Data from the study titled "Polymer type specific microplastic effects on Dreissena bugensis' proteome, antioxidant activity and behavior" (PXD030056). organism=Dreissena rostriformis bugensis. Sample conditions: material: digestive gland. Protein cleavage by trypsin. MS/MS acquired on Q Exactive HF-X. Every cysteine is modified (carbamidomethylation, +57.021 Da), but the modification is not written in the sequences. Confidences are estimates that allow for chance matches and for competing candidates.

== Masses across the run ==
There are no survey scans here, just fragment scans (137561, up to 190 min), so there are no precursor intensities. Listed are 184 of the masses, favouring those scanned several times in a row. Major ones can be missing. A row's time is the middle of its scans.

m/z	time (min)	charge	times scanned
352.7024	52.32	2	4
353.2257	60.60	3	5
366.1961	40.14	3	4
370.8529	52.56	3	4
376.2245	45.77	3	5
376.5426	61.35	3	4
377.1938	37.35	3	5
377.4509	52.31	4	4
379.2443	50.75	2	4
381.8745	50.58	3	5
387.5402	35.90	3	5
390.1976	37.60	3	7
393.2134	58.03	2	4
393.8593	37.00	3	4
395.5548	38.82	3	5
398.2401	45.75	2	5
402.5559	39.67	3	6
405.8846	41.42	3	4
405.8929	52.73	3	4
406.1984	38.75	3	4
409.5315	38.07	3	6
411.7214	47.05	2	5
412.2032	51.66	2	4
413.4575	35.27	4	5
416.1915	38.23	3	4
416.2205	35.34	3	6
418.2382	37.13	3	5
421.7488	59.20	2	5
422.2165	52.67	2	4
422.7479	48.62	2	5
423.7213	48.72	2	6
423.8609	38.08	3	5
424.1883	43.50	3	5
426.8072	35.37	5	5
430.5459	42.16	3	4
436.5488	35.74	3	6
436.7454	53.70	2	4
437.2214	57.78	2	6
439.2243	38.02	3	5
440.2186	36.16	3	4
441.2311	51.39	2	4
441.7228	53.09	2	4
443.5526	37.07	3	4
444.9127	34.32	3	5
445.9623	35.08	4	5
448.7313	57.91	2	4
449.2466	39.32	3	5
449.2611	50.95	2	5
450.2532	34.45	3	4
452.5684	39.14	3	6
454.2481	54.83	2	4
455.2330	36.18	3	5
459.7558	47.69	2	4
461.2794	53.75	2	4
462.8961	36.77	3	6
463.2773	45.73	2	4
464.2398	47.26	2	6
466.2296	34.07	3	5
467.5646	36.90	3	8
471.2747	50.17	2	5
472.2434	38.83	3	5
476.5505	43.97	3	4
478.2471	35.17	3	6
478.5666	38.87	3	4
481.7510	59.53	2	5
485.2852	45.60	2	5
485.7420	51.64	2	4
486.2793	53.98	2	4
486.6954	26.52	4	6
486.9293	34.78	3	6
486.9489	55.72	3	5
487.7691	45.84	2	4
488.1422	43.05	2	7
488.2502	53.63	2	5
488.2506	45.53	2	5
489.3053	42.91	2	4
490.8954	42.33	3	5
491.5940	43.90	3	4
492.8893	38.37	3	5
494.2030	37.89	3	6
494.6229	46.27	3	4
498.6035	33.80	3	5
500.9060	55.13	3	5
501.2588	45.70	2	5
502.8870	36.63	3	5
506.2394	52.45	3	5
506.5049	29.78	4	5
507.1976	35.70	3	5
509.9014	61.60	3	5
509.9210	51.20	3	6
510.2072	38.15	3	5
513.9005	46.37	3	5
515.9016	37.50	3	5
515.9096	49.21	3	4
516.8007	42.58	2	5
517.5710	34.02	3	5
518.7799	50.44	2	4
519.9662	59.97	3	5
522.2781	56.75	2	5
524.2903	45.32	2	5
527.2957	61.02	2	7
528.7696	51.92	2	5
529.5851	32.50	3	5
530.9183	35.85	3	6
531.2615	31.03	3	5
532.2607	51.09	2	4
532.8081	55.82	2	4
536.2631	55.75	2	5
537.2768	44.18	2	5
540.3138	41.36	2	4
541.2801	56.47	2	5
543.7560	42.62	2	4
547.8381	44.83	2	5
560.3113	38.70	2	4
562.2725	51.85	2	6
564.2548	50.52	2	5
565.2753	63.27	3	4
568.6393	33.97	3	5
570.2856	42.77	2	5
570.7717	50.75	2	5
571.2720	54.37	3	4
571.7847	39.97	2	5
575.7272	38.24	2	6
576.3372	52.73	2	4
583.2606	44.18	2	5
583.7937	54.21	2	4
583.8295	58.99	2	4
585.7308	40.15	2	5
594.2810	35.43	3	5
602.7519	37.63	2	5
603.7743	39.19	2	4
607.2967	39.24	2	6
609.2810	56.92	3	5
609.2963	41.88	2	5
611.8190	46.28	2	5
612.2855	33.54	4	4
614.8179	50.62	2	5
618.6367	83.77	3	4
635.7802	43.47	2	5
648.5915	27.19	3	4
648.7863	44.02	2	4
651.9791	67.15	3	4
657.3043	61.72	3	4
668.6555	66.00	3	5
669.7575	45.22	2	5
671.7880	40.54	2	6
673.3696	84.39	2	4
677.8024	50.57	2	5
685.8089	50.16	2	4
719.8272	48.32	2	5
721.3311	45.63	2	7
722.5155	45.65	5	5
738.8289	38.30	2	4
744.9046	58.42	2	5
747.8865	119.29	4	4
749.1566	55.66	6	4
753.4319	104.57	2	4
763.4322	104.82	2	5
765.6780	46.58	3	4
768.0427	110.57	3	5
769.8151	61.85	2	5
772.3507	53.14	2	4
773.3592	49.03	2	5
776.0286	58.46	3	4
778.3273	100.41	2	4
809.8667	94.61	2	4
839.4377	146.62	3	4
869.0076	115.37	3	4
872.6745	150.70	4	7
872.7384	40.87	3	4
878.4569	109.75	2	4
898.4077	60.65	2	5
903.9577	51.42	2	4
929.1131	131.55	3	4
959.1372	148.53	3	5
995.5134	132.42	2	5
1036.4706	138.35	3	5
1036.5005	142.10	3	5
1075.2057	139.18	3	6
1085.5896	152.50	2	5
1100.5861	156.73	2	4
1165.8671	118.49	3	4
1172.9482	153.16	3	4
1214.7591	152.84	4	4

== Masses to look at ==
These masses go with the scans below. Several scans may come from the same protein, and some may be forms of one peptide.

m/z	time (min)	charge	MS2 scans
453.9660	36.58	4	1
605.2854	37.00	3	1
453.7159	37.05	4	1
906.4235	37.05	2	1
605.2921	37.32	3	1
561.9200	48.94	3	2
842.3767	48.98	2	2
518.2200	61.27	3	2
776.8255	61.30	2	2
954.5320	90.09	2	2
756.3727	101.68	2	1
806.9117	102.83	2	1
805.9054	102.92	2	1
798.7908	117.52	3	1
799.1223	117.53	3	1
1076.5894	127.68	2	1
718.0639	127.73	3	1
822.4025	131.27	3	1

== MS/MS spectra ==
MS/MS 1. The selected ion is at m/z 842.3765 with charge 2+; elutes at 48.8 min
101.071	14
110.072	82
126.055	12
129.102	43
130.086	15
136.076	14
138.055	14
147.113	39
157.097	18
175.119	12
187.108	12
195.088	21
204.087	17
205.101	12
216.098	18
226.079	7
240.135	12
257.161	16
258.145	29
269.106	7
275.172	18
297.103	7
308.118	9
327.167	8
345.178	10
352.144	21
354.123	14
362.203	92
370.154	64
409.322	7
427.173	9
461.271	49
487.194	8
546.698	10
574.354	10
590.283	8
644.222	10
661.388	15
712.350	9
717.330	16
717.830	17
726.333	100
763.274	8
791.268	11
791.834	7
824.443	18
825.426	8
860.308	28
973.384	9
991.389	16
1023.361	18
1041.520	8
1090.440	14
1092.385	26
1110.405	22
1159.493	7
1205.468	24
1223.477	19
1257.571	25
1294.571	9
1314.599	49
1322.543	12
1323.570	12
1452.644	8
Potential peptides:
1. TMHGGCSEYSIVSQK: high
From: Uncharacterized protein (DPMN_032298, A0A9D4M2L6, Dreissena polymorpha)
Explained peaks:
- 101.071: immonium Q
- 110.072: immonium H
- 129.102: y1-H2O
- 130.086: y1-NH3
- 136.076: immonium Y
- 147.113: y1
- 187.108: int. VS
- 195.088: int. HG
- 205.101: a2
- 216.098: int. SQ
- 257.161: y2-H2O
- 258.145: y2-NH3
- 269.106: int. MH
- 275.172: y2
- 345.178: y3-NH3
- 352.144: b3-H2O
- 362.203: y3
- 370.154: b3
- 427.173: b4
- 461.271: y4
- 546.698: b10-H2O^2+
- 574.354: y5
- 644.222: b6
- 661.388: y6
- 717.330: y13-H2O^2+
- 717.830: y13-NH3^2+
- 726.333: y13^2+
- 824.443: y7
- 860.308: b8
- 1023.361: b9
- 1092.385: b10-H2O
- 1110.405: b10
- 1205.468: b11-H2O
- 1223.477: b11
- 1257.571: y11
- 1314.599: y12
- 1322.543: b12

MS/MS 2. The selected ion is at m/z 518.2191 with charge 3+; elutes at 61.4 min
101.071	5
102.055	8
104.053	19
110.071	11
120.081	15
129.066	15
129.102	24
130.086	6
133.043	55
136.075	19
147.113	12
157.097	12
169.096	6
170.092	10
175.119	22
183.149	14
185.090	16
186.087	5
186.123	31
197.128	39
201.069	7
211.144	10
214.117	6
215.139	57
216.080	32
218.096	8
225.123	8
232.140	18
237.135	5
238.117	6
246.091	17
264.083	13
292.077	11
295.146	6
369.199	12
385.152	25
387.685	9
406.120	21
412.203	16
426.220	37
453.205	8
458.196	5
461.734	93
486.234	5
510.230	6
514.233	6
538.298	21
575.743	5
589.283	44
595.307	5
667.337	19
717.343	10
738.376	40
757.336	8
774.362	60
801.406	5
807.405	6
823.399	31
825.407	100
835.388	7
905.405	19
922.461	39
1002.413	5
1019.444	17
Potential peptides:
1. EICMNMGQYGHGR: high
From: Uncharacterized protein (DPMN_032298, A0A9D4M2L6, Dreissena polymorpha)
Explained peaks:
- 101.071: immonium Q
- 102.055: a1
- 104.053: immonium M
- 110.071: immonium H
- 133.043: immonium C(cam)
- 136.075: immonium Y
- 175.119: y1
- 215.139: a2
- 225.123: b2-H2O
- 232.140: y2
- 295.146: y5^2+
- 369.199: y3
- 385.152: b3-H2O
- 387.685: y7^2+
- 406.120: int. CMN
- 426.220: y4
- 453.205: y8^2+
- 510.230: y9^2+
- 575.743: y10^2+
- 589.283: y5
- 717.343: y6
- 757.336: y7-NH3
- 774.362: y7
- 905.405: y8
- 1002.413: y9-NH3
- 1019.444: y9

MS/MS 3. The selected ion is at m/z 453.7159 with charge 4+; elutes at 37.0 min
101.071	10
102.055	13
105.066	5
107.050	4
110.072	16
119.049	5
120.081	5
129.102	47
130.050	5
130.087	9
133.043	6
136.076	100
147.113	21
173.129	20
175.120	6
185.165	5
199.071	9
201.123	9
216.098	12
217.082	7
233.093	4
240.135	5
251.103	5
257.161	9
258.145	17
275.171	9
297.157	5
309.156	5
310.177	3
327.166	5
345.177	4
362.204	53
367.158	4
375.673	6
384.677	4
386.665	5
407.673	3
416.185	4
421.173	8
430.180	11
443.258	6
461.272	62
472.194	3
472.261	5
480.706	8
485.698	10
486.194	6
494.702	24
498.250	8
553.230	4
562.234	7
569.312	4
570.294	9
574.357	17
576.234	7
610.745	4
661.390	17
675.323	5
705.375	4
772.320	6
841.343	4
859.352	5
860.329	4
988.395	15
Compared with scan 1, this peptide measures about 128.10 Da heavier. The peaks in common include scan 1's y1, y2, y3, y4, y5 and y6. Moved by the same mass: that scan's b3 to 498.250 (b4 here), b6 to 772.320 (b7 here), b8 to 988.395 (b9 here).
Potential peptides:
1. KTMHGGCSEYSIVSQK: high
From: Uncharacterized protein (DPMN_032298, A0A9D4M2L6, Dreissena polymorpha)
Explained peaks:
- 101.071: immonium Q
- 102.055: immonium E
- 110.072: immonium H
- 129.102: y1-H2O
- 130.087: y1-NH3
- 133.043: immonium C(cam)
- 136.076: immonium Y
- 147.113: y1
- 173.129: int. SI-CO
- 199.071: int. SE-H2O
- 201.123: int. SI
- 216.098: int. SQ
- 217.082: int. SE
- 233.093: int. TM
- 251.103: int. YS
- 257.161: y2-H2O
- 258.145: y2-NH3
- 275.171: y2
- 345.177: y3-NH3
- 362.204: y3
- 386.665: b7^2+
- 421.173: b8-H2O^2+
- 430.180: b8^2+
- 443.258: y4-H2O
- 461.272: y4
- 485.698: b9-H2O^2+
- 486.194: b9-NH3^2+
- 494.702: b9^2+
- 498.250: b4
- 574.357: y5
- 576.234: b10^2+
- 610.745: b11-H2O^2+
- 661.390: y6
- 772.320: b7
- 841.343: b8-H2O
- 859.352: b8
- 988.395: b9

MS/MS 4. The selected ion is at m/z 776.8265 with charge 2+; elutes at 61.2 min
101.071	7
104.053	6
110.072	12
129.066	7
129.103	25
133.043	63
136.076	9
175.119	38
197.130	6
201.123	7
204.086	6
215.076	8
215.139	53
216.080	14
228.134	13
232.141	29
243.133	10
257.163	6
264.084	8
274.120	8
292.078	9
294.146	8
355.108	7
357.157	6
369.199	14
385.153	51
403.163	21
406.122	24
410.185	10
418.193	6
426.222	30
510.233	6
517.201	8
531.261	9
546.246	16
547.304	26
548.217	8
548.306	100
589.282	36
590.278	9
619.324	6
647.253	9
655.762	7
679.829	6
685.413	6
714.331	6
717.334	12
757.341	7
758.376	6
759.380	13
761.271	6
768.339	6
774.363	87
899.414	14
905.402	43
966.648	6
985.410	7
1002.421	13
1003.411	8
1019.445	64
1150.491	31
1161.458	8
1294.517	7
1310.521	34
The same neutral mass as scan 2, at another charge and at about the same time. Recurring here: scan 2's y3, y4, y5, y6, y7, y8, y9 and y9^2+.
Potential peptides:
1. EICMNMGQYGHGR: high
From: Uncharacterized protein (DPMN_032298, A0A9D4M2L6, Dreissena polymorpha)
Explained peaks:
- 101.071: immonium Q
- 104.053: immonium M
- 110.072: immonium H
- 133.043: immonium C(cam)
- 136.076: immonium Y
- 175.119: y1
- 215.139: a2
- 232.141: y2
- 243.133: b2
- 264.084: int. CM-CO
- 274.120: int. IC
- 292.078: int. CM
- 369.199: y3
- 385.153: b3-H2O
- 403.163: b3
- 406.122: int. CMN
- 426.222: y4
- 510.233: y9^2+
- 589.282: y5
- 647.253: y11-NH3^2+
- 655.762: y11^2+
- 717.334: y6
- 757.341: y7-NH3
- 761.271: b6-H2O
- 774.363: y7
- 905.402: y8
- 1002.421: y9-NH3
- 1019.445: y9
- 1150.491: y10
- 1310.521: y11

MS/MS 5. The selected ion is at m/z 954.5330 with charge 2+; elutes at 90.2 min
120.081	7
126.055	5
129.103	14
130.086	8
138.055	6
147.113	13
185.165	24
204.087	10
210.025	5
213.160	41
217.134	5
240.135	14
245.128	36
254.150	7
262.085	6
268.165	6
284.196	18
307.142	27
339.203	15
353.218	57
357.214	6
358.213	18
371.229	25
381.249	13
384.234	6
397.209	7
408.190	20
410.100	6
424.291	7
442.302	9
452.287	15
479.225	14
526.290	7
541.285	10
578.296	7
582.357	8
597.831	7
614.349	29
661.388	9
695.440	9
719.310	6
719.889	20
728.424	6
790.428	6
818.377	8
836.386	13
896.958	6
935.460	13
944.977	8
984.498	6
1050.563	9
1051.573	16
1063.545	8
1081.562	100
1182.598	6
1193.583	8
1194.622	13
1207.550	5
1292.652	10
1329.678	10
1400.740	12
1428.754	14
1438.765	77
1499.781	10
Potential peptides:
1. VIASVPFIPGHESAGTVVK: high
From: Uncharacterized protein (DPMN_032298, A0A9D4M2L6, Dreissena polymorpha)
Explained peaks:
- 120.081: immonium F
- 129.103: y1-H2O
- 130.086: y1-NH3
- 147.113: y1
- 185.165: a2
- 213.160: b2
- 217.134: int. PF-CO
- 245.128: int. PF
- 268.165: int. IPG
- 284.196: b3
- 353.218: b4-H2O
- 357.214: int. GTVV
- 358.213: int. PFI
- 371.229: b4
- 452.287: b5-H2O
- 541.285: y11^2+
- 597.831: y12^2+
- 661.388: y7
- 719.889: y14^2+
- 790.428: y8
- 1063.545: y11-H2O
- 1081.562: y11
- 1438.765: y14
Probable second peptide in the scan: LNRLPAGGVGDMFVATCK [z=2] - y2 307.142, b3 384.234, y3 408.190, y4 479.225, y5 578.296, b11 1050.563

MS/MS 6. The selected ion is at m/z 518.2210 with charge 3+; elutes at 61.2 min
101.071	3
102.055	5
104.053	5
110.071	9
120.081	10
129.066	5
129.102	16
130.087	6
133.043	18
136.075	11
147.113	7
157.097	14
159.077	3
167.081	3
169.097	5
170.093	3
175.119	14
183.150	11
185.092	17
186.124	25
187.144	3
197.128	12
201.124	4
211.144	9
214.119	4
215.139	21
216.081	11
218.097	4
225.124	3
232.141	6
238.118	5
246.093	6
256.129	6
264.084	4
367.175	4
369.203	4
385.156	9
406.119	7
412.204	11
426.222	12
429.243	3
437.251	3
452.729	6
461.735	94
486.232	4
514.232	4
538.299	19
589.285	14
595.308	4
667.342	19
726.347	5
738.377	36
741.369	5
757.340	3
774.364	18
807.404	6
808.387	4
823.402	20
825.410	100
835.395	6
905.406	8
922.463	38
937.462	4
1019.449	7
The same neutral mass as scan 4, at another charge and at about the same time. The peaks in common include scan 4's y1, y2, y3, y4, y5, y7, y8 and y9.
Potential peptides:
1. EICMNMGQYGHGR: high
From: Uncharacterized protein (DPMN_032298, A0A9D4M2L6, Dreissena polymorpha)
Explained peaks:
- 101.071: immonium Q
- 102.055: a1
- 104.053: immonium M
- 110.071: immonium H
- 133.043: immonium C(cam)
- 136.075: immonium Y
- 175.119: y1
- 215.139: a2
- 225.124: b2-H2O
- 232.141: y2
- 369.203: y3
- 385.156: b3-H2O
- 426.222: y4
- 589.285: y5
- 757.340: y7-NH3
- 774.364: y7
- 905.406: y8
- 1019.449: y9

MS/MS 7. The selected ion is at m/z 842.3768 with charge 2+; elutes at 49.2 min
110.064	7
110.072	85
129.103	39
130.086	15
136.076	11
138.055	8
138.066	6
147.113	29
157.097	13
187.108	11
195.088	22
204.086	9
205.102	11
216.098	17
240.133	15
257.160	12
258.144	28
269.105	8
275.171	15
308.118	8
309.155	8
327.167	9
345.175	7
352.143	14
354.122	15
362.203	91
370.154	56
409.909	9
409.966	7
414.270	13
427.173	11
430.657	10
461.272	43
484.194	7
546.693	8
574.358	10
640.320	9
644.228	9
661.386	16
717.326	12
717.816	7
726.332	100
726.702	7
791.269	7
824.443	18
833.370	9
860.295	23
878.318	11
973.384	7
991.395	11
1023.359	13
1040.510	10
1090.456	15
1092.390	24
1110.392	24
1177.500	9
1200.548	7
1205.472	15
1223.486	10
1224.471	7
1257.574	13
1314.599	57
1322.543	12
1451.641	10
The same precursor as scan 1 and at about the same time. Shared peaks include that scan's y3, y4, y5, y6, y7, y11, y12 and y13^2+.
Potential peptides:
1. TMHGGCSEYSIVSQK: high
From: Uncharacterized protein (DPMN_032298, A0A9D4M2L6, Dreissena polymorpha)
Explained peaks:
- 110.072: immonium H
- 129.103: y1-H2O
- 130.086: y1-NH3
- 136.076: immonium Y
- 147.113: y1
- 187.108: int. VS
- 195.088: int. HG
- 205.102: a2
- 216.098: int. SQ
- 257.160: y2-H2O
- 258.144: y2-NH3
- 269.105: int. MH
- 275.171: y2
- 345.175: y3-NH3
- 352.143: b3-H2O
- 362.203: y3
- 370.154: b3
- 427.173: b4
- 430.657: b8^2+
- 461.272: y4
- 484.194: b5
- 546.693: b10-H2O^2+
- 574.358: y5
- 644.228: b6
- 661.386: y6
- 717.326: y13-H2O^2+
- 717.816: y13-NH3^2+
- 726.332: y13^2+
- 824.443: y7
- 833.370: parent-H2O^2+
- 860.295: b8
- 1023.359: b9
- 1040.510: y9
- 1092.390: b10-H2O
- 1110.392: b10
- 1200.548: y10
- 1205.472: b11-H2O
- 1223.486: b11
- 1257.574: y11
- 1314.599: y12
- 1322.543: b12
- 1451.641: y13

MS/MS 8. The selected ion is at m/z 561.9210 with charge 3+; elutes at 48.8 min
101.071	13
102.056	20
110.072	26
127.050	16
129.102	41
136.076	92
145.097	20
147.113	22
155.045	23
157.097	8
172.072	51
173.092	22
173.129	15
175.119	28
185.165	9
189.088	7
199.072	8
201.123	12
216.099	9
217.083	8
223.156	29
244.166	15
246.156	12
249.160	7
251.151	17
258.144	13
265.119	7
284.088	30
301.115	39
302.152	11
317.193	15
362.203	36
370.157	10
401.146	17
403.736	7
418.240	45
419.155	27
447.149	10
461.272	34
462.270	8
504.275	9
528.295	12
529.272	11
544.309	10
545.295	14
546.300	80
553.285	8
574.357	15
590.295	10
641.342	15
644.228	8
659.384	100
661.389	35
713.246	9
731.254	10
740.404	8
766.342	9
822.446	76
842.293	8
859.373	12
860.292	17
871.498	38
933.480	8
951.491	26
Same neutral mass as scan 7, in a different charge state and at about the same time. The peaks in common include scan 7's b3, b6, y1, y3, y4, y5 and y6.
Potential peptides:
1. TMHGGCSEYSIVSQK: high
From: Uncharacterized protein (DPMN_032298, A0A9D4M2L6, Dreissena polymorpha)
Explained peaks:
- 101.071: immonium Q
- 102.056: immonium E
- 110.072: immonium H
- 129.102: y1-H2O
- 136.076: immonium Y
- 147.113: y1
- 173.092: y3-NH3^2+
- 258.144: y2-NH3
- 362.203: y3
- 370.157: b3
- 461.272: y4
- 574.357: y5
- 644.228: b6
- 661.389: y6
- 713.246: b7-H2O
- 731.254: b7
- 842.293: b8-H2O

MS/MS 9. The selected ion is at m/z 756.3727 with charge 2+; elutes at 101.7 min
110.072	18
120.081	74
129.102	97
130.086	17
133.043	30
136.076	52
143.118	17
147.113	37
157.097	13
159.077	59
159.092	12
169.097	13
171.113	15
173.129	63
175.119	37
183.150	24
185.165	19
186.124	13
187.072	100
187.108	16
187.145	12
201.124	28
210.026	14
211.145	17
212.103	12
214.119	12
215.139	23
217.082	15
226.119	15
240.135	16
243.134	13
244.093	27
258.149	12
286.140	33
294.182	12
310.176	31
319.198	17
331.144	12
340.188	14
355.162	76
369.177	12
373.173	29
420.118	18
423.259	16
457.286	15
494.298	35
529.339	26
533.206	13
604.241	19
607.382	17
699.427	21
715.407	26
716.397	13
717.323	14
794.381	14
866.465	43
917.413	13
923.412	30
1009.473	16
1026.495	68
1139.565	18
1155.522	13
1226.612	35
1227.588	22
Potential peptides:
1. DAVSICGSDIALYK: high
From: Uncharacterized protein (DPMN_032298, A0A9D4M2L6, Dreissena polymorpha)
Explained peaks:
- 129.102: y1-H2O
- 130.086: y1-NH3
- 133.043: immonium C(cam)
- 136.076: immonium Y
- 143.118: int. AV-CO
- 147.113: y1
- 159.077: a2
- 169.097: int. VS-H2O
- 171.113: int. AV
- 173.129: int. SI-CO
- 187.072: b2
- 187.108: int. VS
- 201.124: int. SI
- 258.149: a3
- 286.140: b3
- 310.176: y2
- 331.144: int. ICG
- 355.162: b4-H2O
- 373.173: b4
- 420.118: int. CGSD
- 423.259: y3
- 494.298: y4
- 607.382: y5
- 866.465: y8
- 1009.473: y9-NH3
- 1026.495: y9
- 1139.565: y10
- 1226.612: y11

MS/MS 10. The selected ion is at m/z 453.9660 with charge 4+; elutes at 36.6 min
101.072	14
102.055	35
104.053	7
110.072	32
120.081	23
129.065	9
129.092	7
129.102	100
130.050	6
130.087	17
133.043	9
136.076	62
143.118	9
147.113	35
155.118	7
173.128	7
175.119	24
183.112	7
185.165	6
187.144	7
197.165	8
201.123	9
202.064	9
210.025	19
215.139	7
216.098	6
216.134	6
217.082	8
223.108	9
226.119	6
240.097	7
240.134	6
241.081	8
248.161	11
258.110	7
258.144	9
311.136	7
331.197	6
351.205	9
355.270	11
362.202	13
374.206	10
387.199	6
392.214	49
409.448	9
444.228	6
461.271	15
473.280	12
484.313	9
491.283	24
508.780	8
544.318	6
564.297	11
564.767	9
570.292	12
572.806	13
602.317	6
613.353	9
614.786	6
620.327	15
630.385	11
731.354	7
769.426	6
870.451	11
Potential peptides:
1. KTMHGGCSEYSIVSQK as its M+1 isotope: fairly high
From: Uncharacterized protein (DPMN_032298, A0A9D4M2L6, Dreissena polymorpha)
Explained peaks:
- 101.072: immonium Q
- 102.055: immonium E
- 104.053: immonium M
- 110.072: immonium H
- 129.102: y1-H2O
- 130.087: y1-NH3
- 133.043: immonium C(cam)
- 136.076: immonium Y
- 147.113: y1
- 258.110: b7^3+
- 258.144: y2-NH3
- 331.197: y6^2+
- 362.202: y3
- 461.271: y4

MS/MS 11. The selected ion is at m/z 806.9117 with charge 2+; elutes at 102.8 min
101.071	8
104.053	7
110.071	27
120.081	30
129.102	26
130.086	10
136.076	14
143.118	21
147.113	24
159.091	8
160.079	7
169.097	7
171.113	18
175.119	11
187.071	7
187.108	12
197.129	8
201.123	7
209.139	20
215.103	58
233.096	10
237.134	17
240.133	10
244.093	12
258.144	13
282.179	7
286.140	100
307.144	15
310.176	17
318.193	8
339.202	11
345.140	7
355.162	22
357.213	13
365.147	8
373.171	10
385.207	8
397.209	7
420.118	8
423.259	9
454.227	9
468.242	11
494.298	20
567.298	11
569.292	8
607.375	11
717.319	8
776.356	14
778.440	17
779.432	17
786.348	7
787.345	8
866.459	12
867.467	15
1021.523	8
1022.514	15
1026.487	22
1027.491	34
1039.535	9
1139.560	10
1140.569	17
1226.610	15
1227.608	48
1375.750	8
Potential peptides:
1. VDAVSICGSDIALYK as its M+2 isotope: high
From: Uncharacterized protein (DPMN_032298, A0A9D4M2L6, Dreissena polymorpha)
Explained peaks:
- 129.102: y1-H2O
- 130.086: y1-NH3
- 136.076: immonium Y
- 147.113: y1
- 187.108: a2
- 215.103: b2
- 258.144: a3
- 286.140: b3
- 310.176: y2
- 357.213: a4
- 373.171: int. DAVS
- 385.207: b4
- 420.118: int. CGSD
- 423.259: y3
- 454.227: b5-H2O
- 494.298: y4
- 607.375: y5
- 866.459: y8
- 867.467: y8 13C
- 1026.487: y9
- 1027.491: y9 13C
- 1139.560: y10
- 1140.569: y10 13C
- 1226.610: y11
- 1227.608: y11 13C

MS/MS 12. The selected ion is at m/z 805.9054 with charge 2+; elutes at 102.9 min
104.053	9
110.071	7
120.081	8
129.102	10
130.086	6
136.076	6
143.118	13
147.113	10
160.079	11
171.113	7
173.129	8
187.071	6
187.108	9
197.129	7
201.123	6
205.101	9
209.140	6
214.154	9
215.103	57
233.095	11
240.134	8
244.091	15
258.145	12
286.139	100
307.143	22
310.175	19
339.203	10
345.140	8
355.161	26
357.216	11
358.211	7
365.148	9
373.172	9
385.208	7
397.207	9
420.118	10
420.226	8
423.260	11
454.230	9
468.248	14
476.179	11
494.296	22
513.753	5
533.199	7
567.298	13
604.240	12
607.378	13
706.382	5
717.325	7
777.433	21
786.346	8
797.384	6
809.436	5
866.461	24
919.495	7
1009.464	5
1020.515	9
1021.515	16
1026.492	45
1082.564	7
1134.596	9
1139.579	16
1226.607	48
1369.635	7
Compared with scan 9, the neutral mass is about 99.07 Da heavier. Shared peaks include that scan's y2, y3, y4, y5, y8, y9, y10 and y11. Moved by the same mass: that scan's b2 to 286.139 (b3 here), b3 to 385.208 (b4 here).
Potential peptides:
1. VDAVSICGSDIALYK: high
From: Uncharacterized protein (DPMN_032298, A0A9D4M2L6, Dreissena polymorpha)
Explained peaks:
- 129.102: y1-H2O
- 130.086: y1-NH3
- 136.076: immonium Y
- 143.118: int. AV-CO
- 147.113: y1
- 171.113: int. AV
- 173.129: int. SI-CO
- 187.071: int. DA
- 187.108: a2
- 201.123: int. SI
- 215.103: b2
- 258.145: a3
- 286.139: b3
- 310.175: y2
- 373.172: int. DAVS
- 385.208: b4
- 420.118: int. CGSD
- 423.260: y3
- 454.230: b5-H2O
- 494.296: y4
- 513.753: y9^2+
- 607.378: y5
- 809.436: y7
- 866.461: y8
- 1009.464: y9-NH3
- 1026.492: y9
- 1139.579: y10
- 1226.607: y11
Probable second peptide in the scan: MTDQINEPIFLCK [z=2] - b2 233.095, y2 307.143, y3 420.226, b4 476.179, y4 567.298, y6 777.433, y8 1020.515

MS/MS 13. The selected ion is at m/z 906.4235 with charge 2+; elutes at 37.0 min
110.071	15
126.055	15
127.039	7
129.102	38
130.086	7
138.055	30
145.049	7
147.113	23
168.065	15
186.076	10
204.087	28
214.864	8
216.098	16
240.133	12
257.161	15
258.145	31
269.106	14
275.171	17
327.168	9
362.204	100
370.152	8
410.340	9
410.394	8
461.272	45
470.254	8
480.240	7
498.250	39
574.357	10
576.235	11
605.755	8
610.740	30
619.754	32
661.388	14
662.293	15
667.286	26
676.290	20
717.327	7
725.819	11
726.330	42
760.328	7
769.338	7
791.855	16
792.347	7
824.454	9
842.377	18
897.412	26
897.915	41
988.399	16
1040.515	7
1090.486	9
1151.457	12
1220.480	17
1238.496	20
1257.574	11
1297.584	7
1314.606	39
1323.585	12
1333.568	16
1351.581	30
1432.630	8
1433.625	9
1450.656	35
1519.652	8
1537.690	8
Same neutral mass as scan 3, at another charge and at about the same time. The peaks in common include that scan's b9, b10^2+, y1, y2, y3, y4, y5 and y6.
Potential peptides:
1. KTMHGGCSEYSIVSQK: high
From: Uncharacterized protein (DPMN_032298, A0A9D4M2L6, Dreissena polymorpha)
Explained peaks:
- 110.071: immonium H
- 129.102: y1-H2O
- 130.086: y1-NH3
- 147.113: y1
- 216.098: int. SQ
- 257.161: y2-H2O
- 258.145: y2-NH3
- 269.106: int. MH
- 275.171: y2
- 362.204: y3
- 370.152: int. TMH
- 461.272: y4
- 470.254: a4
- 480.240: b4-H2O
- 498.250: b4
- 574.357: y5
- 576.235: b10^2+
- 610.740: b11-H2O^2+
- 619.754: b11^2+
- 661.388: y6
- 667.286: b12-H2O^2+
- 676.290: b12^2+
- 725.819: b13^2+
- 726.330: y13^2+
- 769.338: b14^2+
- 791.855: y14^2+
- 824.454: y7
- 842.377: y15^2+
- 897.412: parent-H2O^2+
- 897.915: parent-NH3^2+
- 988.399: b9
- 1151.457: b10
- 1220.480: b11-H2O
- 1238.496: b11
- 1257.574: y11
- 1297.584: y12-NH3
- 1314.606: y12
- 1323.585: a12
- 1333.568: b12-H2O
- 1351.581: b12
- 1432.630: b13-H2O
- 1433.625: b13-NH3
- 1450.656: b13
- 1537.690: b14

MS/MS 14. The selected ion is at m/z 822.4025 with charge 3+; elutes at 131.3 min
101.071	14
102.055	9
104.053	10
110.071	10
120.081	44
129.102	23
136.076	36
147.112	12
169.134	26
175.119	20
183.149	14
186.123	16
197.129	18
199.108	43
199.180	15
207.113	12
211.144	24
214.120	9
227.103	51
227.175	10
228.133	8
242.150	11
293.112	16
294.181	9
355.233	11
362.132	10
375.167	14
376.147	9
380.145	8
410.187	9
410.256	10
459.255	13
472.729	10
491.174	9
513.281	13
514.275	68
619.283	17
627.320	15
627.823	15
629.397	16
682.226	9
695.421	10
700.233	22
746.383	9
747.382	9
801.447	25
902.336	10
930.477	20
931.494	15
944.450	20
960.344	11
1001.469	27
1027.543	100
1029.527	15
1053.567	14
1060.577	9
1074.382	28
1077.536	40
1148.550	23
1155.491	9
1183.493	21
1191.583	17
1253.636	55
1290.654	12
Potential peptides:
1. ESYEYTEIPVPEPEGDEVLIR as its M+1 isotope: fairly high
From: Uncharacterized protein (DPMN_032298, A0A9D4M2L6, Dreissena polymorpha)
Explained peaks:
- 102.055: a1
- 136.076: immonium Y
- 175.119: y1
- 294.181: int. PVP
- 362.132: b3-H2O
- 380.145: b3
- 491.174: b4-H2O
- 514.275: y9^2+
- 627.320: y11^2+
- 627.823: y11^2+ 13C
- 629.397: y5
- 801.447: y7
- 902.336: b7
- 930.477: y8
- 1027.543: y9
- 1253.636: y11

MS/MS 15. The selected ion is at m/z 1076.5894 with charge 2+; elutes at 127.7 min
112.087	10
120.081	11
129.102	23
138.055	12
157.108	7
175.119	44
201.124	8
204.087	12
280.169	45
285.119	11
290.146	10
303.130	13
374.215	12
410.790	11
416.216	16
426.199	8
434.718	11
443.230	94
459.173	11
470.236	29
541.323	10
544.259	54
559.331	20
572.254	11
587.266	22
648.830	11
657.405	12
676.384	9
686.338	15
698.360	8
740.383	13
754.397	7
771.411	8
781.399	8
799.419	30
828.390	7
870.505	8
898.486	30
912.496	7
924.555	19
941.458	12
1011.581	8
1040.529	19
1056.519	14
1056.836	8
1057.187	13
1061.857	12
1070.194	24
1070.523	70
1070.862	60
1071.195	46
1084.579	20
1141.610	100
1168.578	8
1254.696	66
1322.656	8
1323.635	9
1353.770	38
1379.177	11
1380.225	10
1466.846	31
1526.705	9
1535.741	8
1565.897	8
Potential peptides:
1. VKDEDVLVIGCGPIGLLAQR: high
From: Uncharacterized protein (DPMN_032298, A0A9D4M2L6, Dreissena polymorpha)
Explained peaks:
- 112.087: immonium R-NH3
- 157.108: y1-H2O
- 175.119: y1
- 374.215: y3
- 459.173: int. DEDV
- 587.266: b5
- 657.405: y6
- 686.338: b6
- 781.399: b7-H2O
- 799.419: b7
- 898.486: b8
- 924.555: y9
- 1011.581: b9
- 1084.579: y10
- 1141.610: y11
- 1254.696: y12
- 1353.770: y13
- 1466.846: y14
- 1565.897: y15

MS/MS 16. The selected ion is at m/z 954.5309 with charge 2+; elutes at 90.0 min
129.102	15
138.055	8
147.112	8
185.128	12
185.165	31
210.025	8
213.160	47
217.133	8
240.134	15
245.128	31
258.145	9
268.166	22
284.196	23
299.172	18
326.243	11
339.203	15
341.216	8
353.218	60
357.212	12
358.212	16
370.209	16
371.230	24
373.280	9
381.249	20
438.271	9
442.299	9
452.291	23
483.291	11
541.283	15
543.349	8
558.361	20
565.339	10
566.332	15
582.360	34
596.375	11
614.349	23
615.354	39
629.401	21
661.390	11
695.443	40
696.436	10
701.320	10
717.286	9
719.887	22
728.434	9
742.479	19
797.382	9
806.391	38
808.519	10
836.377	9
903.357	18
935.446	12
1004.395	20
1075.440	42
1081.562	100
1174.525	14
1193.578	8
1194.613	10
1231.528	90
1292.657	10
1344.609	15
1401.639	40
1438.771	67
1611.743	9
The same precursor as scan 5 and at about the same time. The peaks in common include scan 5's b3, b4, y1, y7, y11, y11^2+, y14 and y14^2+.
Potential peptides:
1. VIASVPFIPGHESAGTVVK: fairly high
From: Uncharacterized protein (DPMN_032298, A0A9D4M2L6, Dreissena polymorpha)
Explained peaks:
- 129.102: y1-H2O
- 147.112: y1
- 185.165: a2
- 213.160: b2
- 240.134: int. ASV-H2O
- 258.145: int. ASV
- 268.166: int. IPG
- 284.196: b3
- 353.218: b4-H2O
- 357.212: int. GTVV
- 358.212: int. PFI
- 371.230: b4
- 452.291: b5-H2O
- 541.283: y11^2+
- 661.390: y7
- 719.887: y14^2+
- 1081.562: y11
- 1438.771: y14
Probable second peptide in the scan: ALNPLGIGVATGEMCHNR [z=2] - b2 185.128, b3 299.172, b6 566.332, y5 717.286, y7 903.357, y9 1075.440, y11 1231.528, y12 1344.609, y13 1401.639

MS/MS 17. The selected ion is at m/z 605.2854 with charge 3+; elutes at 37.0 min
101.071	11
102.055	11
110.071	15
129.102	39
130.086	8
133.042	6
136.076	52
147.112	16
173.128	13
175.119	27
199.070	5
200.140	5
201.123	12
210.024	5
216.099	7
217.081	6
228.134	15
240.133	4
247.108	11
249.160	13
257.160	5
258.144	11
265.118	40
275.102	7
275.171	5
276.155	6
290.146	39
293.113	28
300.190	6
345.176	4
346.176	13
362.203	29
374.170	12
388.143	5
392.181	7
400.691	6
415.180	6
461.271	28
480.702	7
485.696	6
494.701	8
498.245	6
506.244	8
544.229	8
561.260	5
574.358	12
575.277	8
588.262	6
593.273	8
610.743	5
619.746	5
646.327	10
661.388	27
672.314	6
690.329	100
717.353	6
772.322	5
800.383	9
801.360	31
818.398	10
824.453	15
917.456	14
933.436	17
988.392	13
Potential peptides:
1. KTMHGGCSEYSIVSQK as its M+2 isotope: high
From: Uncharacterized protein (DPMN_032298, A0A9D4M2L6, Dreissena polymorpha)
Explained peaks:
- 101.071: immonium Q
- 102.055: immonium E
- 110.071: immonium H
- 129.102: y1-H2O
- 130.086: y1-NH3
- 133.042: immonium C(cam)
- 136.076: immonium Y
- 147.112: y1
- 257.160: y2-H2O
- 258.144: y2-NH3
- 275.171: y2
- 300.190: int. SIV
- 345.176: y3-NH3
- 362.203: y3
- 461.271: y4
- 485.696: b9-H2O^2+
- 494.701: b9^2+
- 498.245: b4
- 574.358: y5
- 610.743: b11-H2O^2+
- 619.746: b11^2+
- 661.388: y6
- 772.322: b7
- 824.453: y7
- 988.392: b9

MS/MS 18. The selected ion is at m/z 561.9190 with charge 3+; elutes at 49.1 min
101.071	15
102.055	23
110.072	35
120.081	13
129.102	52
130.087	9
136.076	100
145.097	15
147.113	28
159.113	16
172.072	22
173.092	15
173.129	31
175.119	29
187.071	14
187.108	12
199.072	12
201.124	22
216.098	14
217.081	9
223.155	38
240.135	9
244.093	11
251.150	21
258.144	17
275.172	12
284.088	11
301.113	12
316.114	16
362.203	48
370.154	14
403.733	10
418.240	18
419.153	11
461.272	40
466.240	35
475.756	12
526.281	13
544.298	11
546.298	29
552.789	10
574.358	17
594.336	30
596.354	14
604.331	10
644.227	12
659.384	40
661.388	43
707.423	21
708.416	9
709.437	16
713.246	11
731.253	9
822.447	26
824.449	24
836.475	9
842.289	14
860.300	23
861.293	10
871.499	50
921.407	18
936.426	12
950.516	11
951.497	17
The same neutral mass as scan 1, in a different charge state and at about the same time. Shared peaks include that scan's b8, y1, y2, y3, y4, y5, y6 and y7.
Potential peptides:
1. TMHGGCSEYSIVSQK: high
From: Uncharacterized protein (DPMN_032298, A0A9D4M2L6, Dreissena polymorpha)
Explained peaks:
- 101.071: immonium Q
- 102.055: immonium E
- 110.072: immonium H
- 129.102: y1-H2O
- 130.087: y1-NH3
- 136.076: immonium Y
- 147.113: y1
- 173.092: y3-NH3^2+
- 258.144: y2-NH3
- 275.172: y2
- 362.203: y3
- 370.154: b3
- 461.272: y4
- 574.358: y5
- 644.227: b6
- 661.388: y6
- 713.246: b7-H2O
- 731.253: b7
- 824.449: y7
- 842.289: b8-H2O
- 860.300: b8

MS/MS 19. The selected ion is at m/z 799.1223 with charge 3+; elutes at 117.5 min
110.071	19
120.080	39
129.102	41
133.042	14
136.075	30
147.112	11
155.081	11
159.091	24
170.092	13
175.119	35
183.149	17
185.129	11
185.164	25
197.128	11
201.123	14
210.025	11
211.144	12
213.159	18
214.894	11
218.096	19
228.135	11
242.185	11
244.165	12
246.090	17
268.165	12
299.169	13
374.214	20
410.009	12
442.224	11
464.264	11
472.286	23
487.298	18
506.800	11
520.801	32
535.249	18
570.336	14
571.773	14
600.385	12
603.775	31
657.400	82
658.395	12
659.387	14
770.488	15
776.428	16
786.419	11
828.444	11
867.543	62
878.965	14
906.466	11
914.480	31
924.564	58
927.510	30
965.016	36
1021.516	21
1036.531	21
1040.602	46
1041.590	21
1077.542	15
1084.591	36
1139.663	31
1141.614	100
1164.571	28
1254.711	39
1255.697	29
Potential peptides:
1. LKVKDEDVLVIGCGPIGLLAQR as its M+2 isotope: high
From: Uncharacterized protein (DPMN_032298, A0A9D4M2L6, Dreissena polymorpha)
Explained peaks:
- 133.042: immonium C(cam)
- 155.081: int. GP
- 175.119: y1
- 183.149: int. PI-CO
- 185.129: int. LA
- 185.164: int. VL-CO
- 211.144: int. PI
- 213.159: int. VL
- 242.185: b2
- 268.165: int. GPI
- 374.214: y3
- 464.264: b8^2+
- 487.298: y4
- 520.801: b9^2+
- 570.336: b10^2+
- 600.385: y5
- 657.400: y6
- 770.488: y7
- 828.444: b7
- 867.543: y8
- 924.564: y9
- 927.510: b8
- 1040.602: b9
- 1084.591: y10
- 1139.663: b10
- 1141.614: y11
- 1254.711: y12

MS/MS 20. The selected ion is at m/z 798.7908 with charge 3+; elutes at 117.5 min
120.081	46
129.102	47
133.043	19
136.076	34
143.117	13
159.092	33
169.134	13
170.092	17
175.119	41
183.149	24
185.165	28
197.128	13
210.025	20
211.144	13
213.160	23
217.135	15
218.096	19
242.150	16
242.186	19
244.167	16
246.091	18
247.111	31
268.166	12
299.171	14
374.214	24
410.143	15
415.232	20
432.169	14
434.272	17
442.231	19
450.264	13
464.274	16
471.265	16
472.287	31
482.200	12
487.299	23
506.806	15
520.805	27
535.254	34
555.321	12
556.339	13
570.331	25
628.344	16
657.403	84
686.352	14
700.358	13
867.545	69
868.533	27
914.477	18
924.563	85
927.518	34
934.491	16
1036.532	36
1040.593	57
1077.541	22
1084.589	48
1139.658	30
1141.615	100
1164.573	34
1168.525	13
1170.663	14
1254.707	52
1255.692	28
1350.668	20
Potential peptides:
1. LKVKDEDVLVIGCGPIGLLAQR as its M+1 isotope: high
From: Uncharacterized protein (DPMN_032298, A0A9D4M2L6, Dreissena polymorpha)
Explained peaks:
- 133.043: immonium C(cam)
- 175.119: y1
- 183.149: int. PI-CO
- 185.165: int. VL-CO
- 211.144: int. PI
- 213.160: int. VL
- 242.186: b2
- 268.166: int. GPI
- 374.214: y3
- 434.272: y8^2+
- 487.299: y4
- 520.805: b9^2+
- 570.331: b10^2+
- 657.403: y6
- 867.545: y8
- 924.563: y9
- 927.518: b8
- 1040.593: b9
- 1084.589: y10
- 1139.658: b10
- 1141.615: y11
- 1254.707: y12

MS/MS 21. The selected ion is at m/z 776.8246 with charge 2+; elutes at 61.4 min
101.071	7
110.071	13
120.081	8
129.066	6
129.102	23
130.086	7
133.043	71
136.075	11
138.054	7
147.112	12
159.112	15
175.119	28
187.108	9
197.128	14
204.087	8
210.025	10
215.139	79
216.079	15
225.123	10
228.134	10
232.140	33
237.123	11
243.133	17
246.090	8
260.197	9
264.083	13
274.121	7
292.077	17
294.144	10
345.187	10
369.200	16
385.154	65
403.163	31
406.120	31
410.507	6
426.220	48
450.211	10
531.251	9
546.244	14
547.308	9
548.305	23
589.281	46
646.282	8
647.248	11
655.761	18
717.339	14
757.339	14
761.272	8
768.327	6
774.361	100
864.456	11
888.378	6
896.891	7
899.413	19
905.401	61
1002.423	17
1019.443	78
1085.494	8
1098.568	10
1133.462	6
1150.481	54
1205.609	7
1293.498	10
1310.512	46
Same neutral mass as scan 2, in a different charge state and at about the same time. Shared peaks include that scan's y2, y3, y4, y5, y6, y7, y8 and y9.
Potential peptides:
1. EICMNMGQYGHGR: high
From: Uncharacterized protein (DPMN_032298, A0A9D4M2L6, Dreissena polymorpha)
Explained peaks:
- 101.071: immonium Q
- 110.071: immonium H
- 133.043: immonium C(cam)
- 136.075: immonium Y
- 175.119: y1
- 215.139: a2
- 225.123: b2-H2O
- 232.140: y2
- 243.133: b2
- 246.090: int. MN
- 264.083: int. CM-CO
- 274.121: int. IC
- 292.077: int. CM
- 369.200: y3
- 385.154: b3-H2O
- 403.163: b3
- 406.120: int. CMN
- 426.220: y4
- 589.281: y5
- 647.248: y11-NH3^2+
- 655.761: y11^2+
- 717.339: y6
- 757.339: y7-NH3
- 761.272: b6-H2O
- 774.361: y7
- 888.378: y8-NH3
- 905.401: y8
- 1002.423: y9-NH3
- 1019.443: y9
- 1133.462: y10-NH3
- 1150.481: y10
- 1293.498: y11-NH3
- 1310.512: y11

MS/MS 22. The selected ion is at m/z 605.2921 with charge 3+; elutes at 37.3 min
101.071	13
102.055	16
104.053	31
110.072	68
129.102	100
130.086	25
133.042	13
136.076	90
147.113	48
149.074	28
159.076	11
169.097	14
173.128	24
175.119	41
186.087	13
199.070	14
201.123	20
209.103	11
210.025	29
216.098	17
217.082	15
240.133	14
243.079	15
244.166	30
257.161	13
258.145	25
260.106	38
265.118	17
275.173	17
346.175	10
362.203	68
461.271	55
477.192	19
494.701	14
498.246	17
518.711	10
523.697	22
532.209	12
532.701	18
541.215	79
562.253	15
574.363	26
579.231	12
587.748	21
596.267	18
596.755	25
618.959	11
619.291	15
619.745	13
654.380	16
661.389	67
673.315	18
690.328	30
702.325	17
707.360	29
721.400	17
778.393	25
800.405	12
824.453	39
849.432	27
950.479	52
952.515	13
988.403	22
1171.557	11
Potential peptides:
1. KTMHGGCSEYSIVSQK as its M+2 isotope: fairly high
From: Uncharacterized protein (DPMN_032298, A0A9D4M2L6, Dreissena polymorpha)
Explained peaks:
- 101.071: immonium Q
- 102.055: immonium E
- 104.053: immonium M
- 110.072: immonium H
- 129.102: y1-H2O
- 130.086: y1-NH3
- 133.042: immonium C(cam)
- 136.076: immonium Y
- 147.113: y1
- 257.161: y2-H2O
- 258.145: y2-NH3
- 275.173: y2
- 362.203: y3
- 461.271: y4
- 494.701: b9^2+
- 498.246: b4
- 574.363: y5
- 619.745: b11^2+
- 661.389: y6
- 824.453: y7
- 988.403: b9

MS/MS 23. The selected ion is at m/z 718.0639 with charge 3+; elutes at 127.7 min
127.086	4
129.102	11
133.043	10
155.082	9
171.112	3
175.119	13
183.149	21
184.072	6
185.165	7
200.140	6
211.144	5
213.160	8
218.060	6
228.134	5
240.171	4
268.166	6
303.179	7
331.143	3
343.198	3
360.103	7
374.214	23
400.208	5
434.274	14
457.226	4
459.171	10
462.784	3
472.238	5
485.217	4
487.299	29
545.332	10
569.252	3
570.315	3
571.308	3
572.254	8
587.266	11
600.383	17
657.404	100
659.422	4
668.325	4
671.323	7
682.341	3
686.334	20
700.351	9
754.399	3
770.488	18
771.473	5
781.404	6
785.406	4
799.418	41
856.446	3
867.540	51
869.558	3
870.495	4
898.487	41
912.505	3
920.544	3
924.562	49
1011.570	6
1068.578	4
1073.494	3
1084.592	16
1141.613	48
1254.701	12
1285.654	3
The same neutral mass as scan 15, at another charge and at about the same time. Shared peaks include scan 15's b9, y1, y3, y6, y9, y10, y11 and y12.
Potential peptides:
1. VKDEDVLVIGCGPIGLLAQR: high
From: Uncharacterized protein (DPMN_032298, A0A9D4M2L6, Dreissena polymorpha)
Explained peaks:
- 127.086: int. GP-CO
- 133.043: immonium C(cam)
- 155.082: int. GP
- 171.112: int. IG
- 175.119: y1
- 185.165: int. VL-CO
- 211.144: b2-NH3
- 213.160: int. VL
- 218.060: int. GC
- 268.166: int. GPI
- 303.179: y2
- 331.143: int. IGC
- 343.198: b3
- 360.103: int. DED
- 374.214: y3
- 434.274: y8^2+
- 457.226: int. EDVL
- 459.171: int. DEDV
- 462.784: y9^2+
- 472.238: b4
- 487.299: y4
- 569.252: b5-H2O
- 571.308: y11^2+
- 587.266: b5
- 600.383: y5
- 657.404: y6
- 668.325: b6-H2O
- 686.334: b6
- 770.488: y7
- 781.404: b7-H2O
- 799.418: b7
- 867.540: y8
- 870.495: a8
- 898.487: b8
- 924.562: y9
- 1011.570: b9
- 1084.592: y10
- 1141.613: y11
- 1254.701: y12
- 1285.654: b12

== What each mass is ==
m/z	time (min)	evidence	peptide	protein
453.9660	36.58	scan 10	KTMHGGCSEYSIVSQK as its M+1 isotope	Uncharacterized protein (A0A9D4M2L6)
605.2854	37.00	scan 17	KTMHGGCSEYSIVSQK as its M+2 isotope	Uncharacterized protein (A0A9D4M2L6)
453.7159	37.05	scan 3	KTMHGGCSEYSIVSQK	Uncharacterized protein (A0A9D4M2L6)
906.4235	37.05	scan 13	KTMHGGCSEYSIVSQK	Uncharacterized protein (A0A9D4M2L6)
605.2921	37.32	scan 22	KTMHGGCSEYSIVSQK as its M+2 isotope	Uncharacterized protein (A0A9D4M2L6)
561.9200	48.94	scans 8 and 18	TMHGGCSEYSIVSQK	Uncharacterized protein (A0A9D4M2L6)
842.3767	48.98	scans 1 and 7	TMHGGCSEYSIVSQK	Uncharacterized protein (A0A9D4M2L6)
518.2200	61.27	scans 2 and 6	EICMNMGQYGHGR	Uncharacterized protein (A0A9D4M2L6)
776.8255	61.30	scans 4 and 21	EICMNMGQYGHGR	Uncharacterized protein (A0A9D4M2L6)
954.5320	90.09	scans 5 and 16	VIASVPFIPGHESAGTVVK	Uncharacterized protein (A0A9D4M2L6)
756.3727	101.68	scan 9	DAVSICGSDIALYK	Uncharacterized protein (A0A9D4M2L6)
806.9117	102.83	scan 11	VDAVSICGSDIALYK as its M+2 isotope	Uncharacterized protein (A0A9D4M2L6)
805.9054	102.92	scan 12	VDAVSICGSDIALYK	Uncharacterized protein (A0A9D4M2L6)
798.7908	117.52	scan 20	LKVKDEDVLVIGCGPIGLLAQR as its M+1 isotope	Uncharacterized protein (A0A9D4M2L6)
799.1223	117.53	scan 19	LKVKDEDVLVIGCGPIGLLAQR as its M+2 isotope	Uncharacterized protein (A0A9D4M2L6)
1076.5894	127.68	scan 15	VKDEDVLVIGCGPIGLLAQR	Uncharacterized protein (A0A9D4M2L6)
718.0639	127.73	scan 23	VKDEDVLVIGCGPIGLLAQR	Uncharacterized protein (A0A9D4M2L6)
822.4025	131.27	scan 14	ESYEYTEIPVPEPEGDEVLIR as its M+1 isotope	Uncharacterized protein (A0A9D4M2L6)

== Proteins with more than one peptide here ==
- Scans 1, 2, 3, 4, 5, 6, 7, 8, 9, 10, 11, 12, 13, 14, 15, 16, 17, 18, 19, 20, 21, 22 and 23: 9 peptides of Uncharacterized protein (DPMN_032298, A0A9D4M2L6, Dreissena polymorpha). These scans cover residues 23-58, 65-83, 116-144 and 174-195 of its 575 residues.